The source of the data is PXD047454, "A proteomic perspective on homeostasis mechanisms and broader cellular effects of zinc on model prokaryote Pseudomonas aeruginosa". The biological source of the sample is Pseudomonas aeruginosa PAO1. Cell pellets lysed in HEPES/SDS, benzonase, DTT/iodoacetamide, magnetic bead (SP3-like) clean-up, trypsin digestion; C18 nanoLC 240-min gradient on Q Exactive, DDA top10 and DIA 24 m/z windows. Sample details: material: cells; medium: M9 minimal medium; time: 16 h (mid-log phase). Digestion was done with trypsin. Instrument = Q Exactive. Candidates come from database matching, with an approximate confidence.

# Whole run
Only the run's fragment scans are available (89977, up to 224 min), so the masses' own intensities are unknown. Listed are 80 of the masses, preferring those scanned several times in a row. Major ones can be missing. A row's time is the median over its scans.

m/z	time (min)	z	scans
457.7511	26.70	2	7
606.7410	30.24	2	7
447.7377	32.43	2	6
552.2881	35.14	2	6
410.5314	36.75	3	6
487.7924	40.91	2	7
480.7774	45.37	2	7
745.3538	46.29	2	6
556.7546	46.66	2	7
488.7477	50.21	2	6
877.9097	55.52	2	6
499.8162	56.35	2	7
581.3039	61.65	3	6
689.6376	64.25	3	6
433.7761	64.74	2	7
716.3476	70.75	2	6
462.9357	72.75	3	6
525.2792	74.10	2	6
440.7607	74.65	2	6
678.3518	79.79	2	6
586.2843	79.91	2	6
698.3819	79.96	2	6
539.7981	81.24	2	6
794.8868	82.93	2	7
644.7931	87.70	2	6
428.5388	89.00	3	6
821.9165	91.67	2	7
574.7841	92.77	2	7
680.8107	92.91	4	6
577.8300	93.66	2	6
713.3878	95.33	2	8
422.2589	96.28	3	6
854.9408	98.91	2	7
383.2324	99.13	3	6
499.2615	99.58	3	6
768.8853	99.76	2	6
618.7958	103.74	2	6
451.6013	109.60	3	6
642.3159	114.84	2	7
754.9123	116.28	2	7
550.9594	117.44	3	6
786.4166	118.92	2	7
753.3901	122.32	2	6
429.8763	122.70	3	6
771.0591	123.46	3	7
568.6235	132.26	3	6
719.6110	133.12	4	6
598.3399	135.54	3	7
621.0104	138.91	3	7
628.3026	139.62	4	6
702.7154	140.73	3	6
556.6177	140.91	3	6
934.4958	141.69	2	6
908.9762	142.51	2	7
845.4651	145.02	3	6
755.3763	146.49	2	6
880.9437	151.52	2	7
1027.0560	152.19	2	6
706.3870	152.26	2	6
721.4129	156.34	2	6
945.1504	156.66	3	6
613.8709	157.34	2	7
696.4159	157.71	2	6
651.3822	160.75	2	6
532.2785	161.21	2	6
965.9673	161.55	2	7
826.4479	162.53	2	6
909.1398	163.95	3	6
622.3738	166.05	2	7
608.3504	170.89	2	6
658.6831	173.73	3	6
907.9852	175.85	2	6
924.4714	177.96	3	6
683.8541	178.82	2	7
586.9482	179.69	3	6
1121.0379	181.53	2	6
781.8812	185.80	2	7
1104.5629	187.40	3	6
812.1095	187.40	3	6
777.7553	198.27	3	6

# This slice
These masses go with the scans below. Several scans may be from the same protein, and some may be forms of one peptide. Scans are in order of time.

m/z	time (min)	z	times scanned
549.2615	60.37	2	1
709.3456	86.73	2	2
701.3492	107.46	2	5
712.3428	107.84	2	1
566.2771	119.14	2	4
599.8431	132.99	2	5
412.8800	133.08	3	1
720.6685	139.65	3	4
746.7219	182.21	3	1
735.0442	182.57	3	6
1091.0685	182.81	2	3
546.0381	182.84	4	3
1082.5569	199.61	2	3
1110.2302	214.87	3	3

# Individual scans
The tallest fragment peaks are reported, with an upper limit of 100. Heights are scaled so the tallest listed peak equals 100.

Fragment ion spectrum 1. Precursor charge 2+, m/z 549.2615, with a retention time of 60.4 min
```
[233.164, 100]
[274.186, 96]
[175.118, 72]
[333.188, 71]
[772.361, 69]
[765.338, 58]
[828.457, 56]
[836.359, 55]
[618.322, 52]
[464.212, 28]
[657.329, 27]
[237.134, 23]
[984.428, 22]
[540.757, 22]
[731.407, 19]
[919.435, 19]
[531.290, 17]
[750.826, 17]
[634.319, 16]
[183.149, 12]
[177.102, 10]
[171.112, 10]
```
Peptide candidates: unknown

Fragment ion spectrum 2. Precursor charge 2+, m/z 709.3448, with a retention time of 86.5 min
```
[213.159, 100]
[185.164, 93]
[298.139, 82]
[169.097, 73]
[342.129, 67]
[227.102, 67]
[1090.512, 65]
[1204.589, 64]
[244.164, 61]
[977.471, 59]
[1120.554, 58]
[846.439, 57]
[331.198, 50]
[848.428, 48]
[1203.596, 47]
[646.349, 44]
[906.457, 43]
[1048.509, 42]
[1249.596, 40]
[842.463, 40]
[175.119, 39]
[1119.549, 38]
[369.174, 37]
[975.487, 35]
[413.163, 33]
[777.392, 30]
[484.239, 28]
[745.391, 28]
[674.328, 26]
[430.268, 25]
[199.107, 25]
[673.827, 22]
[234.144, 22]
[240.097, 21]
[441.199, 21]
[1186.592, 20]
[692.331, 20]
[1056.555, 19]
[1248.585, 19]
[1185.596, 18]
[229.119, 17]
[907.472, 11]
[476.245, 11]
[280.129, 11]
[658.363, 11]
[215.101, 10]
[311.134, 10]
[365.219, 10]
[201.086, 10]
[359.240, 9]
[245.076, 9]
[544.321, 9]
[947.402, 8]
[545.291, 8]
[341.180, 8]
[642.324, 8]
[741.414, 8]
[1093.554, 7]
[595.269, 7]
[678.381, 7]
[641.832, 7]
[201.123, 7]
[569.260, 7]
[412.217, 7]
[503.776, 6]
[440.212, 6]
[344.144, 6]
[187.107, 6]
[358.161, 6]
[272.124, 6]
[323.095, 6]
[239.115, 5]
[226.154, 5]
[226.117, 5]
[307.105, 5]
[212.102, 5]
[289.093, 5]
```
Peptide candidates: {"APEDVTLM(ox)DVSPK": 0.99}
Matched peaks:
- y2, 244.16
- y3, 331.20
- y4, 430.27
- y5, 545.29
- y6, 692.33
- y8, 906.46
- y10, 1120.55
- y11, 1249.60
- y12^2, 673.83
- b2, 169.10
- b3, 298.14
- b4, 413.16
- y2-H2O, 226.15
- y7-CH4SO, 741.41
- y8-CH4SO, 842.46
- y10-CH4SO, 1056.56
- y11-CH4SO, 1185.60
- y12-CH4SO^2, 641.83
- b3-H2O, 280.13
- b6-H2O, 595.27
- int PED, 342.13
- int EDV, 344.14
- int PEDV, 441.20
- y12^2 isotope, 674.33
- y11-CH4SO isotope, 1186.59
Looks chimeric with: APEAAEAMGITAER (2+), giving y1 175.12, b4 369.17, b5 440.21, y4 476.25, y6 646.35, y7 777.39, y8 848.43, y9 977.47, y10 1048.51, y11 1119.55, y12 1248.59

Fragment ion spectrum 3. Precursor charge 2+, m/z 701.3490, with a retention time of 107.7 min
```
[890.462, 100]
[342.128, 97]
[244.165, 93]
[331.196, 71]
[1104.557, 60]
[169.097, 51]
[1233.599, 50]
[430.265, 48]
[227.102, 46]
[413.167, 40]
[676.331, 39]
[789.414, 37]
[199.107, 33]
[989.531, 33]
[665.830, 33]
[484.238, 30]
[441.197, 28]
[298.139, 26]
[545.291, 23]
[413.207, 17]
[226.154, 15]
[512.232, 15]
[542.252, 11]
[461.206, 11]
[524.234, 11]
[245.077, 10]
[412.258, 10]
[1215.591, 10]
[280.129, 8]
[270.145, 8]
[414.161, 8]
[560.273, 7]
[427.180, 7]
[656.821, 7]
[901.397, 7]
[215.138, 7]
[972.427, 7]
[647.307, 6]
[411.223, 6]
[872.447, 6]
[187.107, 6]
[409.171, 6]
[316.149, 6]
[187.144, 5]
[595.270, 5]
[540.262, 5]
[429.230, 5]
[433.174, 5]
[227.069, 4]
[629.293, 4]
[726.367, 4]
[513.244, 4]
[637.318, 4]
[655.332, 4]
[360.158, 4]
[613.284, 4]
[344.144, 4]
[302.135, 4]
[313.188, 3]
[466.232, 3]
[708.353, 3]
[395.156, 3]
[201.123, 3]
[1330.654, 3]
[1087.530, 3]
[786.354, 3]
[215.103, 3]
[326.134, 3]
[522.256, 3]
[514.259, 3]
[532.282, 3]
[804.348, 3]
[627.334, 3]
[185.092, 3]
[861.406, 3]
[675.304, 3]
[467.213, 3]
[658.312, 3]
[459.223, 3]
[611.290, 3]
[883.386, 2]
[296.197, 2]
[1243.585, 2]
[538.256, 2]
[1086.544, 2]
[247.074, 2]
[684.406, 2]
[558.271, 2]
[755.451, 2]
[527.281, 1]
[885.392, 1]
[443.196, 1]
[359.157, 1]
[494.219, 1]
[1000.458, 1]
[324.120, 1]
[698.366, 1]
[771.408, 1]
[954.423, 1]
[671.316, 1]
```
Compared with scan 2, this peptide measures about 15.99 Da lighter. Shared peaks include scan 2's b2, b3, b4, y2, y3, y4 and y5. Moved by the same mass, divided by the ion's charge: scan 2's y6 to 676.33, y8 to 890.46, y10 to 1104.56, y11 to 1233.60, y12^2 to 665.83.
Peptide candidates: {"APEDVTLMDVSPK": 0.99}
Matched peaks:
- y2, 244.17
- y3, 331.20
- y4, 430.27
- y5, 545.29
- y6, 676.33
- y7, 789.41
- y8, 890.46
- y9, 989.53
- y10, 1104.56
- y11, 1233.60
- y12, 1330.65
- y12^2, 665.83
- b2, 169.10
- b3, 298.14
- b4, 413.17
- b5, 512.23
- b6, 613.28
- b7, 726.37
- b9, 972.43
- y2-H2O, 226.15
- y3-H2O, 313.19
- y4-H2O, 412.26
- y5-H2O, 527.28
- y7-H2O, 771.41
- y8-H2O, 872.45
- y10-H2O, 1086.54
- y10-NH3, 1087.53
- y11-H2O, 1215.59
- y12-H2O^2, 656.82
- b3-H2O, 280.13
- b4-H2O, 395.16
- b5-H2O, 494.22
- b6-H2O, 595.27
- b7-H2O, 708.35
- b9-H2O, 954.42
- a3, 270.15
- a5, 484.24
- a7, 698.37
- int SP, 185.09
- int VS, 187.11
- int TL-CO, 187.14
- int PE-CO, 199.11
- int VT, 201.12
- int DV, 215.10
- int TL, 215.14
- int PE, 227.10
- int ED, 245.08
- int MD, 247.07
- int DVS, 302.14
- int DVT, 316.15
- int PED-H2O, 324.12
- int EDV-H2O, 326.13
- int PED, 342.13
- int EDV, 344.14
- int LMD, 360.16
- int DVTL, 429.23
- int MDVS, 433.17
- int PEDV, 441.20
- int LMDV, 459.22
- int TLMD, 461.21
- int PEDVTL, 655.33

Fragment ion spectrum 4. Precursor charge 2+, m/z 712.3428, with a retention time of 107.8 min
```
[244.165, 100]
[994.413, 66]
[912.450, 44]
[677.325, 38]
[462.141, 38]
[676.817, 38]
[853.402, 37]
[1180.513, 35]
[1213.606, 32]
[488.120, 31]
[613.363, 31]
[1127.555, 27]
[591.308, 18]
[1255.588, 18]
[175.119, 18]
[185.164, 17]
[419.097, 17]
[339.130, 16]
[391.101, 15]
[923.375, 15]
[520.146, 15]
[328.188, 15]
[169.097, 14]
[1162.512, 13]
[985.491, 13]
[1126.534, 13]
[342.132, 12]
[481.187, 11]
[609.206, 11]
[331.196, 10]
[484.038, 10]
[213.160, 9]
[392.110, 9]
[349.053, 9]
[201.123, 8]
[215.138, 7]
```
Against scan 3, this peptide measures about 21.99 Da heavier. Shared peaks include scan 3's b2, y2 and y3. Moved by the same mass, divided by the ion's charge: that scan's b9 to 994.41, y8 to 912.45, y10 to 1126.53, y11 to 1255.59, y12^2 to 676.82.
Peptide candidates: {"APEDVTLMDVSPK with a sodium ion in place of a proton (+21.982 Da) (unlocalised)": 0.90}
Matched peaks:
- y2, 244.17
- y3, 331.20
- y8, 912.45
- y10, 1126.53
- y11, 1255.59
- y12^2, 676.82
- b2, 169.10
- b9, 994.41
- b11, 1180.51
- b11-H2O, 1162.51
- int VT, 201.12
- int TL, 215.14

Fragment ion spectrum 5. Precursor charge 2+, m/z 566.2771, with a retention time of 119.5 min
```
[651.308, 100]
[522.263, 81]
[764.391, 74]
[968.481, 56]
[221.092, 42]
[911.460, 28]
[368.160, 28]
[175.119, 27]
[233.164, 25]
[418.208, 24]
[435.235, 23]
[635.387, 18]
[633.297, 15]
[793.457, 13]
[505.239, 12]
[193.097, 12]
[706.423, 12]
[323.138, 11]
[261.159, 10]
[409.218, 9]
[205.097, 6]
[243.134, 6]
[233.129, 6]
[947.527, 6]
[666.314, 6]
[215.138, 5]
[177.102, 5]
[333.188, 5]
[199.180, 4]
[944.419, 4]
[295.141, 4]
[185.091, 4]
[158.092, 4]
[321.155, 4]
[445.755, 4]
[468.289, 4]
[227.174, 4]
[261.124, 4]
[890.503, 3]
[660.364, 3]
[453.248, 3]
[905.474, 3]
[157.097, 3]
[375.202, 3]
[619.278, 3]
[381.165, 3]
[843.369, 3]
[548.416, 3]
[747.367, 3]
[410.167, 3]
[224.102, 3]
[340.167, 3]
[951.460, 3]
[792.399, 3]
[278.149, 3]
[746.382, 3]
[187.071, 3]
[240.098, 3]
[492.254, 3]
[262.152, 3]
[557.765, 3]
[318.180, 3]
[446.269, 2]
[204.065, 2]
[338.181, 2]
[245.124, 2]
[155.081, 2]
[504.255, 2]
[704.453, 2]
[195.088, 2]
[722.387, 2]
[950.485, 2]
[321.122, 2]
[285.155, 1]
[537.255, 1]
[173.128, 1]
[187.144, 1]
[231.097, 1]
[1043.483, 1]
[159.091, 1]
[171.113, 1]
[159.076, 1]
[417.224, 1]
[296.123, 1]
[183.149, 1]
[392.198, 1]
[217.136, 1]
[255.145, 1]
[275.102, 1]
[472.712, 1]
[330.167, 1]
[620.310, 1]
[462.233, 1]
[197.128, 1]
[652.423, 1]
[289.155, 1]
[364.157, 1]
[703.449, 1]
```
Peptide candidates: {"YGFLESPYR": 0.99}
Matched peaks:
- y1, 175.12
- y2, 338.18
- y3, 435.24
- y4, 522.26
- y5, 651.31
- y6, 764.39
- y7, 911.46
- y8, 968.48
- b2, 221.09
- b3, 368.16
- y1-NH3, 158.09
- y2-NH3, 321.16
- y3-H2O, 417.22
- y3-NH3, 418.21
- y4-H2O, 504.26
- y4-NH3, 505.24
- y5-H2O, 633.30
- y6-H2O, 746.38
- y6-NH3, 747.37
- y8-NH3, 951.46
- a2, 193.10
- a3, 340.17
- precursor-NH3^2, 557.77
- int SP-CO, 157.10
- int GF-CO, 177.10
- int SP, 185.09
- int GF, 205.10
- int LE-CO, 215.14
- int PY-CO, 233.13
- int FL-CO, 233.16
- int LE, 243.13
- int PY, 261.12
- int FL, 261.16
- int GFL, 318.18
- int LES, 330.17

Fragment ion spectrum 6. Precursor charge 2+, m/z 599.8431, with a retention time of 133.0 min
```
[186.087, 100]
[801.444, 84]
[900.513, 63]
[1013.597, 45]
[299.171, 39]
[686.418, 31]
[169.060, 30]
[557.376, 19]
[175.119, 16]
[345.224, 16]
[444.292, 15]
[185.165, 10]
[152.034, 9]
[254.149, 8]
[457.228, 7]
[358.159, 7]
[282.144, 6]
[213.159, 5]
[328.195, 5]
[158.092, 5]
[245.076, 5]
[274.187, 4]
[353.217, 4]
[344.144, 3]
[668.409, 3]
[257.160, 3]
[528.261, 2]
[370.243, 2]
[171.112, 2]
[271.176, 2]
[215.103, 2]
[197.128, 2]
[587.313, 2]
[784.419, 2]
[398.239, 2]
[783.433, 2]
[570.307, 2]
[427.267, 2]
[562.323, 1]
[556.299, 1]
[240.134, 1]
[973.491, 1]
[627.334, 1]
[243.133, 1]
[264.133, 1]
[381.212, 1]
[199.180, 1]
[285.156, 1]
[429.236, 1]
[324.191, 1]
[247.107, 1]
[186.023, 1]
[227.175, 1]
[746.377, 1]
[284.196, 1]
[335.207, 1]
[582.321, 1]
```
Peptide candidates: {"GQLVDELVAVR": 0.99}
Matched peaks:
- y1, 175.12
- y2, 274.19
- y3, 345.22
- y4, 444.29
- y5, 557.38
- y6, 686.42
- y7, 801.44
- y8, 900.51
- y9, 1013.60
- b2, 186.09
- b3, 299.17
- b4, 398.24
- y2-NH3, 257.16
- y3-NH3, 328.20
- y4-NH3, 427.27
- y6-H2O, 668.41
- y7-H2O, 783.43
- y7-NH3, 784.42
- y10-H2O^2, 562.32
- b2-NH3, 169.06
- b3-NH3, 282.14
- b4-NH3, 381.21
- a2, 158.09
- a3, 271.18
- a4, 370.24
- int VA, 171.11
- int LV-CO, 185.17
- int LV, 213.16
- int VD, 215.10
- int EL, 243.13
- int DE, 245.08
- int LVA, 284.20
- int VDE, 344.14
- int DEL, 358.16
- int LVDE, 457.23

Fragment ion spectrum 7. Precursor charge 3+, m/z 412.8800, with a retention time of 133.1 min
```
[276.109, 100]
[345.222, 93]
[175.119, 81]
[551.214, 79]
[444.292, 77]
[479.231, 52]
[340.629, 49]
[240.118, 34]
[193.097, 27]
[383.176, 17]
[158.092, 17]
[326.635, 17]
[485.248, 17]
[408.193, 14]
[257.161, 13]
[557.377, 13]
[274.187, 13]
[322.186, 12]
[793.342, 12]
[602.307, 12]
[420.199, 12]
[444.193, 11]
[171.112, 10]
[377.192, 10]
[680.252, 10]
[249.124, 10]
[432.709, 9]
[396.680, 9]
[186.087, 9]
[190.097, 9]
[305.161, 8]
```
Compared with scan 6, this peptide measures about 37.95 Da heavier. The peaks in common include that scan's b2, y1, y2, y3, y4 and y5.
Peptide candidates: {"GQLVDELVAVR + a calcium ion in place of two protons (+37.947 Da) (site open)": 0.90}
Matched peaks:
- y1, 175.12
- y2, 274.19
- y3, 345.22
- y4, 444.29
- y5, 557.38
- y7^2, 420.20
- b2, 186.09
- b5, 551.21
- b6, 680.25
- b7, 793.34
- y2-NH3, 257.16
- a2, 158.09
- int VA, 171.11

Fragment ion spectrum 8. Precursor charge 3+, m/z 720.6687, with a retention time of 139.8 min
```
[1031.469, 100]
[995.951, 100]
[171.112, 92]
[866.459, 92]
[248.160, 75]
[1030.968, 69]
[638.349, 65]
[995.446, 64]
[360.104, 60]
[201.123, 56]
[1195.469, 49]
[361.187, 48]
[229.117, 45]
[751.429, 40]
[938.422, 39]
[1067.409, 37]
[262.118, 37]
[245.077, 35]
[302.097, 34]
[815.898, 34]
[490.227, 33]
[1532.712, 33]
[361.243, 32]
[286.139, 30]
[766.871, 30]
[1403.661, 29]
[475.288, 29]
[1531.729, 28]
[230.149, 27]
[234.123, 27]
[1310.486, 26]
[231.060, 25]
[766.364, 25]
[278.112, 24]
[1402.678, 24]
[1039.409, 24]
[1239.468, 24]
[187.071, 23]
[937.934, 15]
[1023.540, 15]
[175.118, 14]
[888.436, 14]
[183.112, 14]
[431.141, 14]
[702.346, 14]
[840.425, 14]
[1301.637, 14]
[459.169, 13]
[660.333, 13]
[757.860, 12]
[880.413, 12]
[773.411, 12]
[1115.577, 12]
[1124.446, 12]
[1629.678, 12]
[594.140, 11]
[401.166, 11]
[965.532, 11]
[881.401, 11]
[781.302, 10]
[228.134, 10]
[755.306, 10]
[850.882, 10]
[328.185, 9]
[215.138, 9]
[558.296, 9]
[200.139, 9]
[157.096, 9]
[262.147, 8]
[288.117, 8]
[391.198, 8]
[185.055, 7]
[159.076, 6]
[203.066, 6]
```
Peptide candidates: {"VADDEVETGEAGVDIYNLTK with a sodium ion in place of a proton (+21.982 Da); the site is not settled": 0.90}
Matched peaks:
- y2, 248.16
- y3, 361.24
- y4, 475.29
- y5, 638.35
- y6, 751.43
- y7, 866.46
- y8, 965.53
- y12, 1301.64
- y13, 1402.68
- y14, 1531.73
- y14^2, 766.36
- y15^2, 815.90
- y16^2, 880.41
- y17^2, 937.93
- y18^2, 995.45
- y19^2, 1030.97
- b2, 171.11
- b3, 286.14
- b4, 401.17
- b10, 1067.41
- b12, 1195.47
- y2-H2O, 230.15
- a10, 1039.41
- int GV, 157.10
- int TG, 159.08
- int AD, 187.07
- int NL-CO, 200.14
- int EV-CO, 201.12
- int DD-CO, 203.07
- int LT, 215.14
- int NL, 228.13
- int EV, 229.12
- int DD, 231.06
- int DE, 245.08
- int YN, 278.11
- int ETG, 288.12
- int ADD, 302.10
- int VDI, 328.19
- int DDE, 360.10
- int IYN, 391.20
- int ADDE, 431.14
- int DDEV, 459.17
- y14^2 isotope, 766.87
- y18^2 isotope, 995.95
- y19^2 isotope, 1031.47

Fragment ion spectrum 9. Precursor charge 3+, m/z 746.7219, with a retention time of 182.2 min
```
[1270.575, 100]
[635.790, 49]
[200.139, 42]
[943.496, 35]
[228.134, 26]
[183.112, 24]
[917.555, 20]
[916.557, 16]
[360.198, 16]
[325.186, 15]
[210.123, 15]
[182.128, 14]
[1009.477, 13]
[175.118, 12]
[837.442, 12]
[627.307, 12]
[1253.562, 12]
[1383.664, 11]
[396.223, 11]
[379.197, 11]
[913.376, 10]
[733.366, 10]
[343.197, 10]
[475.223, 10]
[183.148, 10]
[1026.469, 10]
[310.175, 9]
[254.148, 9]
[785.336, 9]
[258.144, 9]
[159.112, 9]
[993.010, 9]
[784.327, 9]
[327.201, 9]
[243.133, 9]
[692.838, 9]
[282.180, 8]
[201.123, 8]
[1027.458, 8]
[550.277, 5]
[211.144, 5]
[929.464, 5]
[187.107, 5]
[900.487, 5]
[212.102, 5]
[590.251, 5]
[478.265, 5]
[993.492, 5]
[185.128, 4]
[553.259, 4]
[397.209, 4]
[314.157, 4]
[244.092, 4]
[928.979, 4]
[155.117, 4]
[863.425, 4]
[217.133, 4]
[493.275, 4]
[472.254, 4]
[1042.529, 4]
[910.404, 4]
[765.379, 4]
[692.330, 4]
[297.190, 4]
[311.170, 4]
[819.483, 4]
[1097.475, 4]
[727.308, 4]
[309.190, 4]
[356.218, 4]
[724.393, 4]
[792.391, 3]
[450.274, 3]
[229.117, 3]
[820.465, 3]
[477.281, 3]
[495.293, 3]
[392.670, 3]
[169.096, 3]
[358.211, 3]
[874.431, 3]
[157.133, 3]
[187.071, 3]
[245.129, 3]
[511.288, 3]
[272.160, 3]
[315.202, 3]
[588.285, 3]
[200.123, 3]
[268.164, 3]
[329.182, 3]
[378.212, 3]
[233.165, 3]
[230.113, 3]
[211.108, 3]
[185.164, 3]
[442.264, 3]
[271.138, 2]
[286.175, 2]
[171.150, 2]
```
Peptide candidates: {"QVVSVAASLIPFLEH(cam)DDANR": 0.90}
Matched peaks:
- y1, 175.12
- y3, 360.20
- y4, 475.22
- y5, 590.25
- y6, 784.33
- y6^2, 392.67
- y7, 913.38
- y8, 1026.47
- y10, 1270.58
- y10^2, 635.79
- y11, 1383.66
- y11^2, 692.33
- y13^2, 792.39
- y15^2, 863.43
- b2, 228.13
- b3, 327.20
- y10-NH3, 1253.56
- b2-H2O, 210.12
- b2-NH3, 211.11
- b3-H2O, 309.19
- b3-NH3, 310.18
- b4-H2O, 396.22
- b4-NH3, 397.21
- b5-H2O, 495.29
- b8-H2O, 724.39
- a2, 200.14
- int VS-CO, 159.11
- int VS-H2O, 169.10
- int SL-H2O, 183.11
- int IP-CO, 183.15
- int DA, 187.07
- int VS, 187.11
- int SL, 201.12
- int IP, 211.14
- int AAS-H2O, 212.10
- int PF-CO, 217.13
- int AAS, 230.11
- int LE, 243.13
- int PF, 245.13
- int ASL-H2O, 254.15
- int SVA, 258.14
- int VVS-H2O, 268.16
- int ASL, 272.16
- int VVS, 286.18
- int SVAA, 329.18
- int AASL, 343.20
- int IPF, 358.21

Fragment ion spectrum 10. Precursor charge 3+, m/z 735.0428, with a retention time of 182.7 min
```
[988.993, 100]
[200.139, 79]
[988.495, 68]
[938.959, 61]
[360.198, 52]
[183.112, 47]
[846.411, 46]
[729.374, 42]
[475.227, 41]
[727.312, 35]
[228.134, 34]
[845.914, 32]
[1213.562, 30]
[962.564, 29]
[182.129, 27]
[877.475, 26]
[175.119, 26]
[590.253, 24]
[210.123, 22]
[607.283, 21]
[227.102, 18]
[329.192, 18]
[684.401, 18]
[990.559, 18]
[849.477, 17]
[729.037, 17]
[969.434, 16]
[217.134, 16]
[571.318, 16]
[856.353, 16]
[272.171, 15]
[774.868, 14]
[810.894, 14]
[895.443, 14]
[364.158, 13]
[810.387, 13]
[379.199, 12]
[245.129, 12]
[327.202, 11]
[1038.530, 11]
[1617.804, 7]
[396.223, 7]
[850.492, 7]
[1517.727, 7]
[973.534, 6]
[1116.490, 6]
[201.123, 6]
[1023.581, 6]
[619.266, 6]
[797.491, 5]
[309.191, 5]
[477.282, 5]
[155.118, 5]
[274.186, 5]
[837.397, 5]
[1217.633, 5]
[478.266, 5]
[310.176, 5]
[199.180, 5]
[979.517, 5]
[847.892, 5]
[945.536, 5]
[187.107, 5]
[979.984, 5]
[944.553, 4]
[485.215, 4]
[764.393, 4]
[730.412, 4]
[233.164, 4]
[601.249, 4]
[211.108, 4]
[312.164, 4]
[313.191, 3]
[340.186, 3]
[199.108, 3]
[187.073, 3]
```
Peptide candidates: no confident match

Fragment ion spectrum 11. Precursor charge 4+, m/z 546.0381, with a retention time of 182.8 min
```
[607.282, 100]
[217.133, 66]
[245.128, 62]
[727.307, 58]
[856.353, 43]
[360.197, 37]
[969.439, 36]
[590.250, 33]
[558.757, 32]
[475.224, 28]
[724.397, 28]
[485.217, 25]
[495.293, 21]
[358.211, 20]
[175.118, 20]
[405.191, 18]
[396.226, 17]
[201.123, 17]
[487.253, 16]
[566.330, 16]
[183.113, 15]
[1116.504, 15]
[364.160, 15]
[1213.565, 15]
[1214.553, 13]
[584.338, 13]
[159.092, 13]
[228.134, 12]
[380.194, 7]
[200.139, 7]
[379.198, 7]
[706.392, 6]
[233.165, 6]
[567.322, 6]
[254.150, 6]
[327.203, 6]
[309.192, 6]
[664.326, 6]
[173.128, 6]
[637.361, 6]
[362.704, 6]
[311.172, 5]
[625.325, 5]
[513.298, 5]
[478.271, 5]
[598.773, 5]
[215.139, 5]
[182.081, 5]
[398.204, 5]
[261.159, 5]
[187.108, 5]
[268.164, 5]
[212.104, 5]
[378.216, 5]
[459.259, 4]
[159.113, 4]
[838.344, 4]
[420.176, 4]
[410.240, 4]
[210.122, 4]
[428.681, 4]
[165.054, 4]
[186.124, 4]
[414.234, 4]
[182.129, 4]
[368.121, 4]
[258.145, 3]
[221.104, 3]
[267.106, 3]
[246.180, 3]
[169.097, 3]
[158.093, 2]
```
Compared with scan 9, this peptide measures about 57.02 Da lighter. The peaks in common include that scan's b2, b3, y1, y3, y4 and y5. Moved by the same mass, divided by the ion's charge: that scan's y6 to 727.31, y6^2 to 364.16, y7 to 856.35, y8 to 969.44, y10 to 1213.57.
Peptide candidates: {"QVVSVAASLIPFLEHDDANR": 0.99}
Matched peaks:
- y1, 175.12
- y3, 360.20
- y4, 475.22
- y5, 590.25
- y6, 727.31
- y6^2, 364.16
- y7, 856.35
- y7^2, 428.68
- y8, 969.44
- y8^2, 485.22
- y9, 1116.50
- y9^2, 558.76
- y10, 1213.57
- y10^2, 607.28
- y10^3, 405.19
- b2, 228.13
- b3, 327.20
- b4, 414.23
- b5, 513.30
- b6, 584.34
- y1-NH3, 158.09
- y7-H2O, 838.34
- y10-NH3^2, 598.77
- b2-H2O, 210.12
- b3-H2O, 309.19
- b4-H2O, 396.23
- b5-H2O, 495.29
- b6-H2O, 566.33
- b7-H2O, 637.36
- b8-H2O, 724.40
- a2, 200.14
- int VS-CO, 159.11
- int VS-H2O, 169.10
- int SL-CO, 173.13
- int SL-H2O, 183.11
- int VS, 187.11
- int SL, 201.12
- int PF-CO, 217.13
- int FL-CO, 233.17
- int PF, 245.13
- int SVA, 258.15
- int FL, 261.16
- int EH, 267.11
- int IPF, 358.21
- int HDD, 368.12
- int LEH, 380.19
- int PFLE, 487.25

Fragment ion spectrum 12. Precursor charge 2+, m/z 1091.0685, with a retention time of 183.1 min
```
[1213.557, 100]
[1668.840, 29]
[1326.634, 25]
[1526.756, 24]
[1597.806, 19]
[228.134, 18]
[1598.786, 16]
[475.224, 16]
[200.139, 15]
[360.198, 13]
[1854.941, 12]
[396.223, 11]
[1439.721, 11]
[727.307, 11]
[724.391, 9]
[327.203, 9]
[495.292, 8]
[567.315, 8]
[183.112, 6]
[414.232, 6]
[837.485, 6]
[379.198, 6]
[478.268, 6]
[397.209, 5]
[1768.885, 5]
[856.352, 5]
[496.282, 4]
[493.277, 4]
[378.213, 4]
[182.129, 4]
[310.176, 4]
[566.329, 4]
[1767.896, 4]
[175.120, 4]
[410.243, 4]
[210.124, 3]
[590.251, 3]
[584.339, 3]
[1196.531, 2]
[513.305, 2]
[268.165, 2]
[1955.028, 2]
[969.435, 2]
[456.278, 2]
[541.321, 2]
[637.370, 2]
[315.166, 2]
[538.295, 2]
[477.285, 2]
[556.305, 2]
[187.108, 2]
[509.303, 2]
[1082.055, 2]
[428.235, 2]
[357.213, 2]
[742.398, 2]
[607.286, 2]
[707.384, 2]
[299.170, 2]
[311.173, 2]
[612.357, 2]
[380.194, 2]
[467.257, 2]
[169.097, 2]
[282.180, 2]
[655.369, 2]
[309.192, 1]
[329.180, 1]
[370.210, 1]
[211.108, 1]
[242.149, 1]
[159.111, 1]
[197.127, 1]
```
The same neutral mass as scan 11, in a different charge state and at about the same time. Shared peaks include scan 11's y3, y4, y5, y6, y7, y8, y10 and y10^2.
Peptide candidates: {"QVVSVAASLIPFLEHDDANR": 0.99}
Matched peaks:
- y1, 175.12
- y3, 360.20
- y4, 475.22
- y5, 590.25
- y6, 727.31
- y7, 856.35
- y8, 969.44
- y10, 1213.56
- y10^2, 607.29
- y11, 1326.63
- y12, 1439.72
- y13, 1526.76
- y14, 1597.81
- y15, 1668.84
- y16, 1767.90
- y17, 1854.94
- b2, 228.13
- b3, 327.20
- b4, 414.23
- b5, 513.31
- b6, 584.34
- b7, 655.37
- b8, 742.40
- y10-NH3, 1196.53
- b2-H2O, 210.12
- b2-NH3, 211.11
- b3-H2O, 309.19
- b3-NH3, 310.18
- b4-H2O, 396.22
- b4-NH3, 397.21
- b5-H2O, 495.29
- b5-NH3, 496.28
- b6-H2O, 566.33
- b6-NH3, 567.32
- b7-H2O, 637.37
- b8-H2O, 724.39
- b9-H2O, 837.49
- a2, 200.14
- precursor-H2O^2, 1082.06
- int VS-CO, 159.11
- int VS-H2O, 169.10
- int VS, 187.11
- int VAA, 242.15
- int SVAA, 329.18
- int VSVA, 357.21
- int LEH, 380.19
- y16 isotope, 1768.89

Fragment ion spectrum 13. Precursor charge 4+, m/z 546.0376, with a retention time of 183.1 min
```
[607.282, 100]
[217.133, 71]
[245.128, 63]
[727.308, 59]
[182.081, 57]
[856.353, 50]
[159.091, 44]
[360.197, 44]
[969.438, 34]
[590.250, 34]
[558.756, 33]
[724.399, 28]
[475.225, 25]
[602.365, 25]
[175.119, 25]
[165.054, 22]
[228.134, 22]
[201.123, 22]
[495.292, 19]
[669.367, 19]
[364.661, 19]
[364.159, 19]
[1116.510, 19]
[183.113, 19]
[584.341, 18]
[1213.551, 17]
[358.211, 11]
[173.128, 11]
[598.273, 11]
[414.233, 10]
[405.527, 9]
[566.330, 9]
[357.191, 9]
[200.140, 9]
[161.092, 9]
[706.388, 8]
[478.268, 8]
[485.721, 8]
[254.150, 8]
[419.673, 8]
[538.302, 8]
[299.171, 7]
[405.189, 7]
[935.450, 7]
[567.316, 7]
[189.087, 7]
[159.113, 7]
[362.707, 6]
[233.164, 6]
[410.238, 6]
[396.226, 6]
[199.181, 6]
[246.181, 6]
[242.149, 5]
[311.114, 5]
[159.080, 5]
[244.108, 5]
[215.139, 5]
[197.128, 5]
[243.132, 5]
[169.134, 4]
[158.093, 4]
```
The same neutral mass as scan 12, at another charge and at about the same time. Shared peaks include scan 12's y3, y4, y5, y6, y7, y8, y10 and y10^2.
Peptide candidates: {"QVVSVAASLIPFLEHDDANR": 0.99}
Matched peaks:
- y1, 175.12
- y3, 360.20
- y4, 475.23
- y5, 590.25
- y6, 727.31
- y6^2, 364.16
- y7, 856.35
- y8, 969.44
- y9, 1116.51
- y9^2, 558.76
- y10, 1213.55
- y10^2, 607.28
- y10^3, 405.19
- b2, 228.13
- b4, 414.23
- b6, 584.34
- y1-NH3, 158.09
- y7-H2O^2, 419.67
- y10-H2O^2, 598.27
- b4-H2O, 396.23
- b5-H2O, 495.29
- b6-H2O, 566.33
- b6-NH3, 567.32
- b8-H2O, 724.40
- a2, 200.14
- int SL-CO, 173.13
- int SL-H2O, 183.11
- int SL, 201.12
- int LE-CO, 215.14
- int PF-CO, 217.13
- int VAA, 242.15
- int LE, 243.13
- int PF, 245.13
- int IPF, 358.21
- y10^3 isotope, 405.53

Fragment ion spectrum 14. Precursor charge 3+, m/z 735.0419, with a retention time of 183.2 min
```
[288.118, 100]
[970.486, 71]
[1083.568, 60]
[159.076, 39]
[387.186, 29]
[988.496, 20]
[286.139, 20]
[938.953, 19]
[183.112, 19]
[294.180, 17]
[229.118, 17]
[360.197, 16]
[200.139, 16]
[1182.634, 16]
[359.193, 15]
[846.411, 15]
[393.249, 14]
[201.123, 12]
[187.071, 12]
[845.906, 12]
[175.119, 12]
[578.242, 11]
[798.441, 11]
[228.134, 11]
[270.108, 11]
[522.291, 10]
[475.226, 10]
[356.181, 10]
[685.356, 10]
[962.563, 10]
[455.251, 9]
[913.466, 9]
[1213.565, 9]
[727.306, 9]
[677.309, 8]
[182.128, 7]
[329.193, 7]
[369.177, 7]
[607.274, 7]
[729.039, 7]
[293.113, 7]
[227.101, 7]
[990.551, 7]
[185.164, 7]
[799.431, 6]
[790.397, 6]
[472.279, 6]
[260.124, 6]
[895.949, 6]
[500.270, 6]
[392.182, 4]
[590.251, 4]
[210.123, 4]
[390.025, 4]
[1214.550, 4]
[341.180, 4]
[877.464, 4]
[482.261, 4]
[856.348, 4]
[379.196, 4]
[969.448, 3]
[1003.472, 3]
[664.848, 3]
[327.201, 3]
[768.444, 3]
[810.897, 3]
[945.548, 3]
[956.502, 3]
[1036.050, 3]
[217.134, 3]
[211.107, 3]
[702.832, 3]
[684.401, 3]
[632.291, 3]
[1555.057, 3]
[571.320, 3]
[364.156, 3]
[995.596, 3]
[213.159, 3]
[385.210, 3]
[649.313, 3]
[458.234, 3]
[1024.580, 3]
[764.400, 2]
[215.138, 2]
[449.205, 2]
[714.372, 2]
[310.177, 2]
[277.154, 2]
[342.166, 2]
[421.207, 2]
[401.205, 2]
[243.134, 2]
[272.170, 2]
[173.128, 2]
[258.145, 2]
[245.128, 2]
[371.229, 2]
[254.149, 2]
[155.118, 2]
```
Peptide candidates: unassigned

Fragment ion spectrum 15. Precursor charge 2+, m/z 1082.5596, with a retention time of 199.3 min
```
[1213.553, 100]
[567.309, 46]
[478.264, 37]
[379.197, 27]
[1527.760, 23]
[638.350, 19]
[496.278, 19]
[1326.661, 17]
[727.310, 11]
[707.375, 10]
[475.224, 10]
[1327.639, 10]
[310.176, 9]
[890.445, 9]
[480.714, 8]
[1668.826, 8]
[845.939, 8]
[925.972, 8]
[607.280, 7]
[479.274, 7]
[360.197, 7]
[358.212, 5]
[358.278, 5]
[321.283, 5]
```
Against scan 13, this peptide measures about 17.02 Da lighter. Recurring here: that scan's y3, y4, y6, y10 and y10^2.
Peptide candidates: {"(pyro)-QVVSVAASLIPFLEHDDANR": 0.90}
Matched peaks:
- y3, 360.20
- y4, 475.22
- y6, 727.31
- y10, 1213.55
- y10^2, 607.28
- y15, 1668.83
- b3, 310.18
- b5, 496.28
- b6, 567.31
- b7, 638.35
- b4-H2O, 379.20
- b5-H2O, 478.26
- b8-H2O, 707.38
- int IPF, 358.21

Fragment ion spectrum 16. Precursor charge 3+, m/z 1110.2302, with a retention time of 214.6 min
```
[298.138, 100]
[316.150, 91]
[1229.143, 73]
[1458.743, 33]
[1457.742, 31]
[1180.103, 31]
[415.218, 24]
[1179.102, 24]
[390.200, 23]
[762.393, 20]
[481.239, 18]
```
Peptide candidates: {"DSLVTDEIVFLSAIEEADHVIAQASATLNEK": 0.60, "other": 0.40}
Matched peaks:
- y3, 390.20
- y7, 762.39
- y22^2, 1179.10
- y27^2, 1457.74
- b3, 316.15
- b4, 415.22
- b3-H2O, 298.14

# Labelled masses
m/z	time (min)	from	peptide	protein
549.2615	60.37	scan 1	no label	-
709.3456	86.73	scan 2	APEDVTLM(ox)DVSPK	rpoB
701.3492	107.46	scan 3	APEDVTLMDVSPK	rpoB
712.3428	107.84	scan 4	APEDVTLMDVSPK, carrying a sodium ion in place of a proton (+21.982 Da) at an undetermined site	rpoB
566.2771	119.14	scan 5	YGFLESPYR	rpoB
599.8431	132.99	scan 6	GQLVDELVAVR	rpoB
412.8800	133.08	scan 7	GQLVDELVAVR plus a calcium ion in place of two protons (+37.947 Da), site not determined	rpoB
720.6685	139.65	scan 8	VADDEVETGEAGVDIYNLTK plus a sodium ion in place of a proton (+21.982 Da), site not determined	rpoB
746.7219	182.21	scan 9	QVVSVAASLIPFLEH(cam)DDANR	rpoB
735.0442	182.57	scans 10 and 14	no label	-
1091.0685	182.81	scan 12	QVVSVAASLIPFLEHDDANR	rpoB
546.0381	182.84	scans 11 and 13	QVVSVAASLIPFLEHDDANR	rpoB
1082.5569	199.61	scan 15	(pyro)-QVVSVAASLIPFLEHDDANR	rpoB
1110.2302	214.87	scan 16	DSLVTDEIVFLSAIEEADHVIAQASATLNEK (uncertain)	rpoB, if the peptide is right

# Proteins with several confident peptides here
- Scans 2, 3, 4, 5, 6, 7, 8, 9, 11, 12, 13 and 15: 5 peptides of DNA-directed RNA polymerase subunit beta (rpoB, Q51561). These scans cover residues 589-597, 632-642, 651-683 and 741-760 of its 1357 residues. Scan 16 may belong here too.